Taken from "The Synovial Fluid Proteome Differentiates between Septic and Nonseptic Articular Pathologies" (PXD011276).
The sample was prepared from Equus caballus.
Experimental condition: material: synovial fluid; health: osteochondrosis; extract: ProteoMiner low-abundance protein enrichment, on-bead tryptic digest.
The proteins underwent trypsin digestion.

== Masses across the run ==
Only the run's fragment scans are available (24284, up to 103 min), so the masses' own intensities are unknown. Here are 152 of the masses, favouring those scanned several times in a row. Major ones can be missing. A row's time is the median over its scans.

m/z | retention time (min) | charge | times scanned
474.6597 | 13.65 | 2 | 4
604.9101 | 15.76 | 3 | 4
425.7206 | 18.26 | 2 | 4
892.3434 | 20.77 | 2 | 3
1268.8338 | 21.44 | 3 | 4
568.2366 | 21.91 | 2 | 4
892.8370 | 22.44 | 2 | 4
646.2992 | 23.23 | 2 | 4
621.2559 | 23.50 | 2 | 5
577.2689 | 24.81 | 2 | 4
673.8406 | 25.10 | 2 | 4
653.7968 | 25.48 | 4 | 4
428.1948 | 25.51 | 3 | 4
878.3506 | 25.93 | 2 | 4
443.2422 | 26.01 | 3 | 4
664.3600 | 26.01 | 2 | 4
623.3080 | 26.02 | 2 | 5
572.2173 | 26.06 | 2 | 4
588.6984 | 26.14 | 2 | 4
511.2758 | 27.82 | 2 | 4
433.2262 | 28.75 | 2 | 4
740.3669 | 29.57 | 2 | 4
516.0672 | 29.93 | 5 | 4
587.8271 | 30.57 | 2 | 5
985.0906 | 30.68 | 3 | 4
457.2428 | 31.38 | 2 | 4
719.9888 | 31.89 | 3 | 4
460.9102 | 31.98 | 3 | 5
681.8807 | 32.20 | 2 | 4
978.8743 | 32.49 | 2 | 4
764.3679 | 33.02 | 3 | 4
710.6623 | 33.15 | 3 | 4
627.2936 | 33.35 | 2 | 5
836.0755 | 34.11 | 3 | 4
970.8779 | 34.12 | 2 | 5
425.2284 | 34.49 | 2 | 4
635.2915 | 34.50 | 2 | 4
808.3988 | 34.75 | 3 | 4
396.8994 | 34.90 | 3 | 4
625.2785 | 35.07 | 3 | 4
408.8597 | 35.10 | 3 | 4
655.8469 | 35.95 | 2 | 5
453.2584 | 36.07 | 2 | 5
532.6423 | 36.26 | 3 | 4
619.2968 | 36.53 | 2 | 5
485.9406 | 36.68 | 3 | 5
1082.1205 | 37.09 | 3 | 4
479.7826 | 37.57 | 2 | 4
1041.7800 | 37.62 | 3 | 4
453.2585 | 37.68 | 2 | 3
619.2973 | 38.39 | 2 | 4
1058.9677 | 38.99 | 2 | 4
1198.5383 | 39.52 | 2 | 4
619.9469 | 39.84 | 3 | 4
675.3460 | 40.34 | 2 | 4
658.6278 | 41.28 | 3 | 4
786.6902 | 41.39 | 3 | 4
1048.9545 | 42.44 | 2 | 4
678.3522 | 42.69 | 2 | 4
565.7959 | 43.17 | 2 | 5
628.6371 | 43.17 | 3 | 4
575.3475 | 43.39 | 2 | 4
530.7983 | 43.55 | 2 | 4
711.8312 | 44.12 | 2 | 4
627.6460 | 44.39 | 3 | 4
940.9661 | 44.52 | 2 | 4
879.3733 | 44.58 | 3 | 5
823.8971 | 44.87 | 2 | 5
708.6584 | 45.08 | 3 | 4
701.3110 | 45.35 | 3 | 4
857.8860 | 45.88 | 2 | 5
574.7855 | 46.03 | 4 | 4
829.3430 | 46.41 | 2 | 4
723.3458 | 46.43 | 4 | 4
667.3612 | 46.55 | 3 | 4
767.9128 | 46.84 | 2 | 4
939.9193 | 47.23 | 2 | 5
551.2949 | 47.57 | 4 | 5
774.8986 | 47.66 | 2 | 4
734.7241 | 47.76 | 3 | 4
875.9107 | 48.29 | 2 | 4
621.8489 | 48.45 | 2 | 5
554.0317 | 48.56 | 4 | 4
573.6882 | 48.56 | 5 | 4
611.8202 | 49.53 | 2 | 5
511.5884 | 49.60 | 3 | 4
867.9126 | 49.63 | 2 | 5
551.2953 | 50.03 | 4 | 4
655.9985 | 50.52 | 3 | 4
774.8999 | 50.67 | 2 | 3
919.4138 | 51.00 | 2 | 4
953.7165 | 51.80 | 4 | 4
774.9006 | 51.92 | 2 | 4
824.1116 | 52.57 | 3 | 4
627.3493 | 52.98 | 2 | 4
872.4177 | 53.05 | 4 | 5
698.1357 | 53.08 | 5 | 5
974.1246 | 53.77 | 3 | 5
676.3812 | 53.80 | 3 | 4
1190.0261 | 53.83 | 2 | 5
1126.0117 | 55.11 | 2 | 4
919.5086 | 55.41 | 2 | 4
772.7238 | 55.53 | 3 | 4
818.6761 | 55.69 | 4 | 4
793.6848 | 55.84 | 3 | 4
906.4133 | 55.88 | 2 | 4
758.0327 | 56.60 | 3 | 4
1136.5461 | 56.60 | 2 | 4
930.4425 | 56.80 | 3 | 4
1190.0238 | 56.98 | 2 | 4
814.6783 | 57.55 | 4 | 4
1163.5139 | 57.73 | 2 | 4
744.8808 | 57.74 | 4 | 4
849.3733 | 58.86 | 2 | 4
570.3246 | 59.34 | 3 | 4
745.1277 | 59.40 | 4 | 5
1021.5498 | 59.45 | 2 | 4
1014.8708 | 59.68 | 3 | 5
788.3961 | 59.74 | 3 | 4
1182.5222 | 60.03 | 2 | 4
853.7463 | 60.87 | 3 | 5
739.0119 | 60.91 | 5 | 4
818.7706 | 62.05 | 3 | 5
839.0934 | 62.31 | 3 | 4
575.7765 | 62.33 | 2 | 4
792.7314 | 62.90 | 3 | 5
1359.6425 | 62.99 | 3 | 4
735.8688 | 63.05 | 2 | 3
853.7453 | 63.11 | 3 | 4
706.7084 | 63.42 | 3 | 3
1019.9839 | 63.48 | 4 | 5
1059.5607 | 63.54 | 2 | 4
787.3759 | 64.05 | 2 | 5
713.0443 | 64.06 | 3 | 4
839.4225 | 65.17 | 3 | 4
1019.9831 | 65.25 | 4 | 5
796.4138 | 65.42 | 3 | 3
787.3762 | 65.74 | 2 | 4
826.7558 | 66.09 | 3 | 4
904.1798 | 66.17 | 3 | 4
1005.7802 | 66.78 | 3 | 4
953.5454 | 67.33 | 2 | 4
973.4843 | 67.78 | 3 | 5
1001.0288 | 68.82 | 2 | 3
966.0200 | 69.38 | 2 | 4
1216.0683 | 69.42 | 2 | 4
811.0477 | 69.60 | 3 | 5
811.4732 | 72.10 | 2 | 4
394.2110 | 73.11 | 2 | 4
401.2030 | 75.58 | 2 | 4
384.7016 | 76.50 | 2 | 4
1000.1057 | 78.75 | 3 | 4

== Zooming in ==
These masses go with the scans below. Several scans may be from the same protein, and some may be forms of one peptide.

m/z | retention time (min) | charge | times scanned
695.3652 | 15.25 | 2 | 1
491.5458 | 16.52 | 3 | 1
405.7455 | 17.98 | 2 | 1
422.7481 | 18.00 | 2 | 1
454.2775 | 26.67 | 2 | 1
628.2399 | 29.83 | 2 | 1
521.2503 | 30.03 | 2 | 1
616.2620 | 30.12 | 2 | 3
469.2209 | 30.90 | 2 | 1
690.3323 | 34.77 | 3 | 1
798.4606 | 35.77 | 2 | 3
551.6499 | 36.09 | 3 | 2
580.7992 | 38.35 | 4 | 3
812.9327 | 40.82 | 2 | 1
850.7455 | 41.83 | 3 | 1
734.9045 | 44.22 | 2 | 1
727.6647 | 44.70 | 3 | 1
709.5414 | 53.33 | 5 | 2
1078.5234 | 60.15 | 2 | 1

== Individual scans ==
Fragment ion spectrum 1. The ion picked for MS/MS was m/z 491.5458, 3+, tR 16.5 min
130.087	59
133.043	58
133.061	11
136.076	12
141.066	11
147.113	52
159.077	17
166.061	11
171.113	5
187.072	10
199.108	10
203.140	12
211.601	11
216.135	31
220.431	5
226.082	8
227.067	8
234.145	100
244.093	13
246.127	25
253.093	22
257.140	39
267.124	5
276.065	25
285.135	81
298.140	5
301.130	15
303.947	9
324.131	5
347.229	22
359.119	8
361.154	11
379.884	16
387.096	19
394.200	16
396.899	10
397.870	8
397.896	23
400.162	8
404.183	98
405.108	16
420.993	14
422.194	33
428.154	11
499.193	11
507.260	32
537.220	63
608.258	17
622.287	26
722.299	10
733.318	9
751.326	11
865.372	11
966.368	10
Proposed peptide: HFHDANEDC(cam)ISK - confident
Labelled peaks: y1-NH3 130.087 | imm C(cam) 133.043 | y1 147.113 | int DA-CO 159.077 | int DA 187.072 | b3^2 211.601 | y2-H2O 216.135 | int NE-H2O 226.082 | y2 234.145 | int NE 244.093 | int HD 253.093 | a2 257.140 | b2-H2O 267.124 | int DC(cam) 276.065 | b2 285.135 | int HDA 324.131 | y3 347.229 | int NED 359.119 | int C(cam)IS 361.154 | int EDC(cam)-H2O 387.096 | a3 394.200 | int FHD 400.162 | b3-H2O 404.183 | int EDC(cam) 405.108 | b3 422.194 | y4 507.260 | b4 537.220 | b5 608.258 | y5 622.287 | b6 722.299 | y6-H2O 733.318 | y6 751.326 | y7 865.372 | b8 966.368

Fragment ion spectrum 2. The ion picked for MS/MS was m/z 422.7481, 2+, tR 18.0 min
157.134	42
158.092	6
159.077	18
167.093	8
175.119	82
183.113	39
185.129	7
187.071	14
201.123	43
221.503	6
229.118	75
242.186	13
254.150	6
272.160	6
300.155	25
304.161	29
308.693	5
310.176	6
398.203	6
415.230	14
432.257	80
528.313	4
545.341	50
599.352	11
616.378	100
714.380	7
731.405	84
Proposed peptide: LDALKER - confident
Labelled peaks: int AL-CO 157.134 | y1-NH3 158.092 | int DA-CO 159.077 | y1 175.119 | int AL 185.129 | int DA 187.071 | a2 201.123 | b2 229.118 | int LK 242.186 | a3 272.160 | b3 300.155 | y2 304.161 | y5^2 308.693 | y3-NH3 415.230 | y3 432.257 | y4-NH3 528.313 | y4 545.341 | y5-NH3 599.352 | y5 616.378 | y6-NH3 714.380 | y6 731.405

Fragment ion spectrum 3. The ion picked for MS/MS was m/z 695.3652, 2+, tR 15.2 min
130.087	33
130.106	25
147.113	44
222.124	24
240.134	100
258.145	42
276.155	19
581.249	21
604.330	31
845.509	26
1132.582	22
Proposed peptide: EKDGDLKTQVEK - probable
Labelled peaks: y1-NH3 130.087 | y1 147.113 | b2-H2O 240.134 | b2 258.145 | y2 276.155 | y5 604.330 | y7 845.509 | y10 1132.582

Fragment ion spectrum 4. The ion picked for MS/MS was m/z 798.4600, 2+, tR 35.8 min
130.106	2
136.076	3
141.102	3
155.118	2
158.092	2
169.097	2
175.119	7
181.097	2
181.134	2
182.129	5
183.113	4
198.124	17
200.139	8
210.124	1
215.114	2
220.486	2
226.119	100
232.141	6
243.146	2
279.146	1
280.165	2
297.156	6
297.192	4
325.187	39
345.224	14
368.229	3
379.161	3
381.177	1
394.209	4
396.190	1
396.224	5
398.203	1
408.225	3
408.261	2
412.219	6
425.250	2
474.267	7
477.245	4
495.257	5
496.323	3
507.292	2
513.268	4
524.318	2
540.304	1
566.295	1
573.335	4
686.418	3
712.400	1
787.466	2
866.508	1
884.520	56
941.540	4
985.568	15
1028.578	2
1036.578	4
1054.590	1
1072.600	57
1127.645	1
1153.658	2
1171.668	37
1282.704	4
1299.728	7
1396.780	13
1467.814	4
Proposed peptide: KAPQVSTPTLVEIGR - confident
Labelled peaks: int AP-CO 141.102 | y1-NH3 158.092 | int AP 169.097 | y1 175.119 | b2-H2O 182.129 | b2-NH3 183.113 | int PQ-CO 198.124 | b2 200.139 | y2-NH3 215.114 | int PQ 226.119 | y2 232.141 | b3-NH3 280.165 | int APQ 297.156 | b3 297.192 | int PQV 325.187 | y3 345.224 | b8-H2O^2 396.224 | b4-NH3 408.225 | int PQVS 412.219 | b4 425.250 | y4 474.267 | a5 496.323 | b5-NH3 507.292 | int PQVST 513.268 | b5 524.318 | int PTLVE 540.304 | y5 573.335 | y6 686.418 | b7 712.400 | y7 787.466 | y8-H2O 866.508 | y8 884.520 | y9 985.568 | y10-H2O 1054.590 | y10 1072.600 | y11-H2O 1153.658 | y11 1171.668 | y12-NH3 1282.704 | y12 1299.728 | y13 1396.780 | y14 1467.814

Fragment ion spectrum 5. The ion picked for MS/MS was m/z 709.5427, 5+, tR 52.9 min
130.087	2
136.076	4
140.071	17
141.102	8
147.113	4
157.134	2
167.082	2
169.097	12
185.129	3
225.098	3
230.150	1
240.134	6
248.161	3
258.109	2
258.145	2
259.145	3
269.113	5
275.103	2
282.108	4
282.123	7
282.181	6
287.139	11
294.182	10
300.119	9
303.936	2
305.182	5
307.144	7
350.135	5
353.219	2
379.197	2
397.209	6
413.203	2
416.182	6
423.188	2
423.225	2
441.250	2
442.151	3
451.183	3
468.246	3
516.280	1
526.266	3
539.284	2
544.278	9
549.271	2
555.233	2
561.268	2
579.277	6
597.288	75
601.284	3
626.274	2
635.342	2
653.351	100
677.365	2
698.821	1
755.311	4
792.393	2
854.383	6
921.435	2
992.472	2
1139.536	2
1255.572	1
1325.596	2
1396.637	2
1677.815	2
Proposed peptide: (cam)-SHC(cam)IAEVKEDDLPSDLPALAADFAEDKEIC(cam)K - unlikely; else SH(cam)C(cam)IAEVKEDDLPSDLPALAADFAEDKEIC(cam)K - unlikely
Positional isomers that this scan does not fully resolve.
Labelled peaks, assuming the first: y1-NH3 130.087 | y1 147.113 | b4-H2O^2 269.113 | b2 282.123 | y2 307.144 | b3 442.151 | y4 549.271 | b4 555.233 | y9-H2O^2 561.268 | b5 626.274 | y5 677.365 | y12^2 698.821 | b6 755.311 | y6 792.393 | b7 854.383 | y7 921.435 | y8 992.472 | y9 1139.536 | y11 1325.596 | y12 1396.637 | y15 1677.815

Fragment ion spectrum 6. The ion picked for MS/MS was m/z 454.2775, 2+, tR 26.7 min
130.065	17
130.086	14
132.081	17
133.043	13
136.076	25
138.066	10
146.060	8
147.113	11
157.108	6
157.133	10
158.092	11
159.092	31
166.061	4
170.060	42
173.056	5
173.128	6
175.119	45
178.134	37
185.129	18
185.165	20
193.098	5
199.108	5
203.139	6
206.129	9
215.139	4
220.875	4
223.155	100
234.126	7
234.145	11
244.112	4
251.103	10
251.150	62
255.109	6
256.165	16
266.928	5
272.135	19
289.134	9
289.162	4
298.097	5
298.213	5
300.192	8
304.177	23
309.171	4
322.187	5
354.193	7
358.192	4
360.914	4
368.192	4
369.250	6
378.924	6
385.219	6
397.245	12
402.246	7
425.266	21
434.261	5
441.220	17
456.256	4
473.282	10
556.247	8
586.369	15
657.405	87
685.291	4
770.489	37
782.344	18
Proposed peptide: HLALALNR - confident
Labelled peaks: y1-H2O 157.108 | int LA-CO 157.133 | y1-NH3 158.092 | y1 175.119 | int LA 185.129 | a2 223.155 | b2 251.150 | int ALA 256.165 | y2-NH3 272.135 | y2 289.162 | int LAL 298.213 | b3-H2O 304.177 | b3 322.187 | int LALA 369.250 | y3-NH3 385.219 | y3 402.246 | y4-NH3 456.256 | y4 473.282 | y5 586.369 | y6 657.405 | y7 770.489

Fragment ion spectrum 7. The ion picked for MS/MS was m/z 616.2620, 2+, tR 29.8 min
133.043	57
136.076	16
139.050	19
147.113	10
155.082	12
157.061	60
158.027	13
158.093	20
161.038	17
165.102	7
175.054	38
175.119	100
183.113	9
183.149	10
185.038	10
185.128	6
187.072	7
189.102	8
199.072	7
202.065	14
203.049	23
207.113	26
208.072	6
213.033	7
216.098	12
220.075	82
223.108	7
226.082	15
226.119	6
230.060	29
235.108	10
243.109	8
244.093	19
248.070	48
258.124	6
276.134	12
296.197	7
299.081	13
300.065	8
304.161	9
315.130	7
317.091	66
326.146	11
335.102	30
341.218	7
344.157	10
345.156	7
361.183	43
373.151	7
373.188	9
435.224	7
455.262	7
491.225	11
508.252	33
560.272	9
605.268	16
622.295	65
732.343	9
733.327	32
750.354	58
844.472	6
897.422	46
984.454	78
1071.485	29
Proposed peptide: C(cam)SSFQNFGER - confident
Labelled peaks: a1 133.043 | y1-NH3 158.093 | y1 175.119 | int GE 187.072 | int SF-CO 207.113 | a2 220.075 | b2-H2O 230.060 | int SF 235.108 | int QN 243.109 | b2 248.070 | int FQ 276.134 | y2 304.161 | b3-H2O 317.091 | b3 335.102 | y3-NH3 344.157 | y3 361.183 | y4-NH3 491.225 | y4 508.252 | y5-NH3 605.268 | y5 622.295 | y6-H2O 732.343 | y6-NH3 733.327 | y6 750.354 | y7 897.422 | y8 984.454 | y9 1071.485

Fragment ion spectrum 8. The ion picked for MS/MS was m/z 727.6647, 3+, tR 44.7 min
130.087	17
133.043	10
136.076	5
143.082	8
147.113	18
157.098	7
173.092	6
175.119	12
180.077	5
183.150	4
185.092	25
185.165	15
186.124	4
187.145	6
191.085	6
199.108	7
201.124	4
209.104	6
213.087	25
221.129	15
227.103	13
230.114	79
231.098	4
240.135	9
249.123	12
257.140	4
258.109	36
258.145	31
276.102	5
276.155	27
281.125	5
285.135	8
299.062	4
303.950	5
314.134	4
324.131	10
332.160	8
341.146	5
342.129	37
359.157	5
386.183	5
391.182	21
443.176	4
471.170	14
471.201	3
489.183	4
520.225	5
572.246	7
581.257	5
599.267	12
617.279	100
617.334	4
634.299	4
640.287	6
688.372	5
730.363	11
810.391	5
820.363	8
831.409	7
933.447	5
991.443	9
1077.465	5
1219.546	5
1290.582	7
Proposed peptide: (cam)-AETFTFHADIC(cam)TLPEDEK - likely
Labelled peaks: y1-NH3 130.087 | imm C(cam) 133.043 | y1 147.113 | int PE-CO 199.108 | int HA 209.104 | int ET-H2O 213.087 | int TF-CO 221.129 | int PE 227.103 | a2 230.114 | int ET 231.098 | int TF 249.123 | int FH-CO 257.140 | b2 258.109 | y2-H2O 258.145 | y2 276.155 | int FH 285.135 | int HAD 324.131 | b3-H2O 341.146 | int PED 342.129 | b3 359.157 | int TFH 386.183 | y3 391.182 | int PEDE 471.170 | int FHAD 471.201 | y4 520.225 | y5-H2O 599.267 | y5 617.279 | y6 730.363 | y7 831.409 | y8 991.443 | b9 1077.465 | y10 1219.546 | y11 1290.582

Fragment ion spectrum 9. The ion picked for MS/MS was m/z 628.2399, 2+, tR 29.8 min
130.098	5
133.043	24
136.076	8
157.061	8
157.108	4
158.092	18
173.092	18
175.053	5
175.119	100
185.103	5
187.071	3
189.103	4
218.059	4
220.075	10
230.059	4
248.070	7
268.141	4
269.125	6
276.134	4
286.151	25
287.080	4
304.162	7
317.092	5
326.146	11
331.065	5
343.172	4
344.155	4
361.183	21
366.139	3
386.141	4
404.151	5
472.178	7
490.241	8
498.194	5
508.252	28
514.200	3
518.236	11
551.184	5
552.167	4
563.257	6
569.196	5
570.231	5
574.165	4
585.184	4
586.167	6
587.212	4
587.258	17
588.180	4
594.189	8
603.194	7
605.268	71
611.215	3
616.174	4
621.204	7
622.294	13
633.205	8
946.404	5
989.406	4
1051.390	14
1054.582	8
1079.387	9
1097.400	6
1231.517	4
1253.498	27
Proposed peptide: unknown

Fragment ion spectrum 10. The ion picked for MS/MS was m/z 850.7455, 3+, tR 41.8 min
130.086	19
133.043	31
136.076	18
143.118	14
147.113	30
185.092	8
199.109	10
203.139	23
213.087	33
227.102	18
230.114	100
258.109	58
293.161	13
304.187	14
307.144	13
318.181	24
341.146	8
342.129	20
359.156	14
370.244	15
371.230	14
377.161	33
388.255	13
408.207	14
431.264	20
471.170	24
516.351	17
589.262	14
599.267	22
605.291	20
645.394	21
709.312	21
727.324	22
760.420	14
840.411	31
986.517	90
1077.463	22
Proposed peptide: (cam)-AETFTFHADIC(cam)TLPEDEKQIK - possible
Labelled peaks: y1-NH3 130.086 | imm C(cam) 133.043 | y1 147.113 | int PE-CO 199.109 | int PE 227.102 | a2 230.114 | b2 258.109 | b3-H2O 341.146 | int PED 342.129 | b3 359.156 | y3-H2O 370.244 | y3-NH3 371.230 | y3 388.255 | int PEDE 471.170 | y4 516.351 | b5-H2O 589.262 | int PEDEK 599.267 | y5 645.394 | int PEDEKQ 727.324 | y6 760.420 | y8 986.517 | b9 1077.463

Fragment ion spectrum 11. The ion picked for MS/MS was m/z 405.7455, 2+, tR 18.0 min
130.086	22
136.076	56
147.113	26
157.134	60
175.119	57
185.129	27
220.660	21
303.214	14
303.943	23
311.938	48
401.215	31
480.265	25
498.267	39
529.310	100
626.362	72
Proposed peptide: ALKEPPR - possible
Labelled peaks: a2 157.134 | y1 175.119 | b2 185.129 | y4-H2O 480.265 | y4 498.267 | y5 626.362

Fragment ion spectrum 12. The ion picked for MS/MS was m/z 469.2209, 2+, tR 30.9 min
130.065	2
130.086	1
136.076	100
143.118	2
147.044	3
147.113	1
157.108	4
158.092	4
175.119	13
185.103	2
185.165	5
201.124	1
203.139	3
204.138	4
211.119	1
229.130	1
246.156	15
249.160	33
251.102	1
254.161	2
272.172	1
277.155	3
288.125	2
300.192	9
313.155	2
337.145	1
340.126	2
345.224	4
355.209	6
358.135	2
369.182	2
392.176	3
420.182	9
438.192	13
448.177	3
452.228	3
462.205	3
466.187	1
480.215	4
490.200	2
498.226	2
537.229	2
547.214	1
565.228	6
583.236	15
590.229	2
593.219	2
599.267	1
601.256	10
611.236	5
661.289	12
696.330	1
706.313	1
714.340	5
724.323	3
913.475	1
Proposed peptide: YLYEVAR + an aluminium ion in place of three protons (+23.958 Da) (site open) - probable
Labelled peaks: imm Y 136.076 | y1-H2O 157.108 | y1-NH3 158.092 | y1 175.119 | y2-NH3 229.130 | y2 246.156 | a2 249.160 | b2 277.155 | y3 345.224 | y4-H2O 480.215 | y4 498.226 | a4 565.228 | b4 593.219 | y5 661.289

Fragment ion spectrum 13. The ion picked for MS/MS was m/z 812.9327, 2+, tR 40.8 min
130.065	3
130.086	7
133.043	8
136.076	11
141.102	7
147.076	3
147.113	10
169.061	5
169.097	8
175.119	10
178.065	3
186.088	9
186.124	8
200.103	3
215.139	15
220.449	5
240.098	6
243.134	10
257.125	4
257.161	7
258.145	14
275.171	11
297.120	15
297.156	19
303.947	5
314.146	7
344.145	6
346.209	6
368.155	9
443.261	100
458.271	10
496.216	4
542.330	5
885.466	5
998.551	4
Proposed peptide: LEQGQAIDDLVPAQK - confident
Labelled peaks: y1-NH3 130.086 | int PA-CO 141.102 | y1 147.113 | int PA 169.097 | int QG 186.088 | int QA 200.103 | a2 215.139 | b2 243.134 | int GQA 257.125 | y2-H2O 257.161 | y2-NH3 258.145 | y2 275.171 | int PAQ 297.156 | int QGQ 314.146 | int IDD 344.145 | y3 346.209 | y4 443.261 | y5 542.330 | y8 885.466 | y9 998.551

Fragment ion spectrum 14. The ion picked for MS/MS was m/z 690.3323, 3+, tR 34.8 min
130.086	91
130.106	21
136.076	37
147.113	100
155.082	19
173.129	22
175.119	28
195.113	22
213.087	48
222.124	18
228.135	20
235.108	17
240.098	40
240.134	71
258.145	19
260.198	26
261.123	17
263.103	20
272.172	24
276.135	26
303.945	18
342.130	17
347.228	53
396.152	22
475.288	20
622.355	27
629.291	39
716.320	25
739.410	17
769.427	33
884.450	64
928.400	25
Proposed peptide: KEQQDSPDEKDFFQSLK - confident
Labelled peaks: y1-NH3 130.086 | y1 147.113 | int PD 213.087 | int DF-CO 235.108 | b2-H2O 240.134 | b2 258.145 | y2 260.198 | int DF 263.103 | int FQ 276.135 | int PDE 342.130 | y3 347.228 | y4 475.288 | y5 622.355 | b5 629.291 | b6 716.320 | y6 769.427 | y7 884.450 | b8 928.400

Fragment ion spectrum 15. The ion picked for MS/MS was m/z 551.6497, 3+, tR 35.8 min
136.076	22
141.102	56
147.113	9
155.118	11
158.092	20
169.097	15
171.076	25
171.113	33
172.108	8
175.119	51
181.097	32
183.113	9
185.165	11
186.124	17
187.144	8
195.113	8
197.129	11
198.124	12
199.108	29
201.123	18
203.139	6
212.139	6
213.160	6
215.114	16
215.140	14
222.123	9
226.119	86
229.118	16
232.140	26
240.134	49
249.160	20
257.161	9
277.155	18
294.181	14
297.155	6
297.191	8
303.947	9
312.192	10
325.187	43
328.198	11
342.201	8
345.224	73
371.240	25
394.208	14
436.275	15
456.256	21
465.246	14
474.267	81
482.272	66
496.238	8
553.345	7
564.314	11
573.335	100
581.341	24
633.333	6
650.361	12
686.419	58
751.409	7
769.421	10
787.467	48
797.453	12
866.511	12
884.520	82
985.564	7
Relative to scan 4, this peptide measures about 57.02 Da heavier. Recurring here: scan 4's y2, y3, y4, y5, y6, y7, y8 and y9. Moved by the same mass: that scan's b2 to 257.161, b4 to 482.272, b5 to 581.341, b7 to 769.421.
Proposed peptide: (cam)-KAPQVSTPTLVEIGR - probable
Labelled peaks: y1-NH3 158.092 | b3-NH3^2 169.097 | int IG 171.113 | y1 175.119 | int TP-H2O 181.097 | int LV-CO 185.165 | b1 186.124 | int TL-CO 187.144 | int TL-H2O 197.129 | int PQ-CO 198.124 | int TP 199.108 | int VE-CO 201.123 | int LV 213.160 | y2-NH3 215.114 | int TL 215.140 | int PQ 226.119 | int VE 229.118 | y2 232.140 | b2-NH3 240.134 | b2 257.161 | int PTL-H2O 294.181 | int APQ 297.155 | int PTL 312.192 | int PQV 325.187 | y3-NH3 328.198 | int LVE 342.201 | y3 345.224 | y4-H2O 456.256 | b4-NH3 465.246 | y4 474.267 | b4 482.272 | a5 553.345 | b5-NH3 564.314 | y5 573.335 | b5 581.341 | y12^2 650.361 | y6 686.419 | b7-H2O 751.409 | b7 769.421 | y7 787.467 | y8-H2O 866.511 | y8 884.520 | y9 985.564

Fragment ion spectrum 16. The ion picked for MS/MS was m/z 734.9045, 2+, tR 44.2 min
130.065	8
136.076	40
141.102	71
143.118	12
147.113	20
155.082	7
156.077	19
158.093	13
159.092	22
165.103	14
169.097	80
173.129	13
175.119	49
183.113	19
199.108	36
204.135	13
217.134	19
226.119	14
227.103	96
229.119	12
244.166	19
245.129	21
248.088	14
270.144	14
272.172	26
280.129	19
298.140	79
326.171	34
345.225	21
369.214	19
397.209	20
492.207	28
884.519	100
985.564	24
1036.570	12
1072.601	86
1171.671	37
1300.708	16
Relative to scan 4, this peptide measures about 127.11 Da lighter. Recurring here: that scan's y1, y3, y8, y9, y10 and y11. Shifted by that mass: scan 4's b4 to 298.140 (b3 here), b5 to 397.209 (b4 here).
Proposed peptide: APQ(deam)VSTPTLVEIGR - confident
Labelled peaks: a2 141.102 | y1-NH3 158.093 | b2 169.097 | y1 175.119 | int TP 199.108 | int PQ(deam) 227.103 | int Q(deam)V 229.119 | a3 270.144 | b3-H2O 280.129 | b3 298.140 | int PQ(deam)V 326.171 | y3 345.225 | a4 369.214 | b4 397.209 | y8 884.519 | y9 985.564 | y10 1072.601 | y11 1171.671 | y12 1300.708

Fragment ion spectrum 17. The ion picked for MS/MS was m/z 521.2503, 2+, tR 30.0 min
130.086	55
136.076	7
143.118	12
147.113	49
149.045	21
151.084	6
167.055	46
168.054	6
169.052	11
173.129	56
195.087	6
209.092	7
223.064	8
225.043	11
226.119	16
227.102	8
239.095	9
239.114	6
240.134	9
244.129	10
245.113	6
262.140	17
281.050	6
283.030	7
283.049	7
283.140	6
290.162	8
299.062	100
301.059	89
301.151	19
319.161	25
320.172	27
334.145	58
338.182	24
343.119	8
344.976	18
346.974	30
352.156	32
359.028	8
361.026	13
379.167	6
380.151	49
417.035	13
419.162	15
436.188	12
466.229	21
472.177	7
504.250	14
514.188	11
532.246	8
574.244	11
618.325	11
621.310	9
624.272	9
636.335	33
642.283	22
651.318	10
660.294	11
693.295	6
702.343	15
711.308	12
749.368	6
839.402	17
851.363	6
Proposed peptide: no peptide assigned

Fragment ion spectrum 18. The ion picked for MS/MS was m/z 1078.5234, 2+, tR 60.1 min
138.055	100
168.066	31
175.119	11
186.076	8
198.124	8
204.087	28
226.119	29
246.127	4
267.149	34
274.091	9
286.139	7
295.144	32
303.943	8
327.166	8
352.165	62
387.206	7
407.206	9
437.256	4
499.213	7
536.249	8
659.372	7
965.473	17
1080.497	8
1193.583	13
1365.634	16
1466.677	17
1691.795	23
Proposed peptide: FFGLPQTGDLDQSTIETMR - confident
Labelled peaks: y1 175.119 | int PQ-CO 198.124 | int PQ 226.119 | a2 267.149 | int GDL 286.139 | b2 295.144 | int PQT 327.166 | b3 352.165 | y3 407.206 | int PQTGD 499.213 | y4 536.249 | y8 965.473 | y9 1080.497 | y10 1193.583 | y12 1365.634 | y13 1466.677 | y15 1691.795

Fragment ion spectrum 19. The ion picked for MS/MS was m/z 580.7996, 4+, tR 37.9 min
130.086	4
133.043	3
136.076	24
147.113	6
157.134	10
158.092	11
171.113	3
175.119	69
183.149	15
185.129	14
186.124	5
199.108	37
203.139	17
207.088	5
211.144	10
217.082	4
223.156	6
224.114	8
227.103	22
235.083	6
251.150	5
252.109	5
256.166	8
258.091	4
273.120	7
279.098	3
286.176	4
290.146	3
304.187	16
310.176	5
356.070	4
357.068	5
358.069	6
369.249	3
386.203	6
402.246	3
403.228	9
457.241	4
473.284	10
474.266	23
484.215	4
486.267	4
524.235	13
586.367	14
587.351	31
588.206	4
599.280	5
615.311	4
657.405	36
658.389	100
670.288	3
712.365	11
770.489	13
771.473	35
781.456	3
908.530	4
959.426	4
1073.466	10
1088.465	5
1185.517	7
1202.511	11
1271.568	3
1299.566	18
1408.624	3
Proposed peptide: LPESERLPC(cam)SENHLALALN(deam)R - confident
Labelled peaks: imm C(cam) 133.043 | int LA-CO 157.134 | y1-NH3 158.092 | y1 175.119 | a2 183.149 | int LA 185.129 | int PE-CO 199.108 | b2 211.144 | int ES 217.082 | int HL-CO 223.156 | int NH-CO 224.114 | int PE 227.103 | int HL 251.150 | int NH 252.109 | int ALA 256.166 | int PC(cam) 258.091 | y2-NH3 273.120 | y2 290.146 | int LALA 369.249 | y3-NH3 386.203 | y3 403.228 | y4-NH3 457.241 | y4 474.266 | int SERL 486.267 | y5 587.351 | int PC(cam)SEN 588.206 | int PESER 599.280 | y6 658.389 | b6 712.365 | y7 771.473 | y8 908.530

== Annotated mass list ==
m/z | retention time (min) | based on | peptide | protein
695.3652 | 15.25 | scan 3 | EKDGDLKTQVEK | CLEC3A
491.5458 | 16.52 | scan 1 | HFHDANEDC(cam)ISK | CLEC3A
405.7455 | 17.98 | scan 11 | ALKEPPR (uncertain) | -
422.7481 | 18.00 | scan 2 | LDALKER | ALB
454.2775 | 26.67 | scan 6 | HLALALNR | ALB
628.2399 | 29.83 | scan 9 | unknown | -
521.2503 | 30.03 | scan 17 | unknown | -
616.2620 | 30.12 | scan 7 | C(cam)SSFQNFGER | ALB
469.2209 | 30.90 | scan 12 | YLYEVAR with an aluminium ion in place of three protons (+23.958 Da); the site is not settled | ALB
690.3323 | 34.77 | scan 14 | KEQQDSPDEKDFFQSLK | SERPINF2
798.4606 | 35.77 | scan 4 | KAPQVSTPTLVEIGR | ALB
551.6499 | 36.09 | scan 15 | (cam)-KAPQVSTPTLVEIGR | ALB
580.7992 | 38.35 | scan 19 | LPESERLPC(cam)SENHLALALN(deam)R | ALB
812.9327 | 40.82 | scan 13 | LEQGQAIDDLVPAQK | CKB
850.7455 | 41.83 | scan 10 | (cam)-AETFTFHADIC(cam)TLPEDEKQIK (only a guess) | ALB, if the peptide is right
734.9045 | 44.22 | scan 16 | APQ(deam)VSTPTLVEIGR | ALB
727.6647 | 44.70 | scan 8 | (cam)-AETFTFHADIC(cam)TLPEDEK (uncertain) | ALB, if the peptide is right
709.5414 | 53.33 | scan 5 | (cam)-SHC(cam)IAEVKEDDLPSDLPALAADFAEDKEIC(cam)K (only a guess) | ALB, if the peptide is right
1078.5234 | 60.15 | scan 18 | FFGLPQTGDLDQSTIETMR | MMP2

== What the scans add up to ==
- Scans 1 and 3: 2 peptides of C-type lectin domain family 3 member A (CLEC3A, F7CAX0). These scans cover residues 39-50 and 87-98 of its 196 residues.
- Scans 2, 4, 6, 7, 12, 15, 16 and 19: 7 peptides of Albumin (ALB, P35747). These scans cover residues 161-167, 205-211, 223-232, 437-451 and 463-482 of its 607 residues. Scans 5, 8 and 10 may belong here too.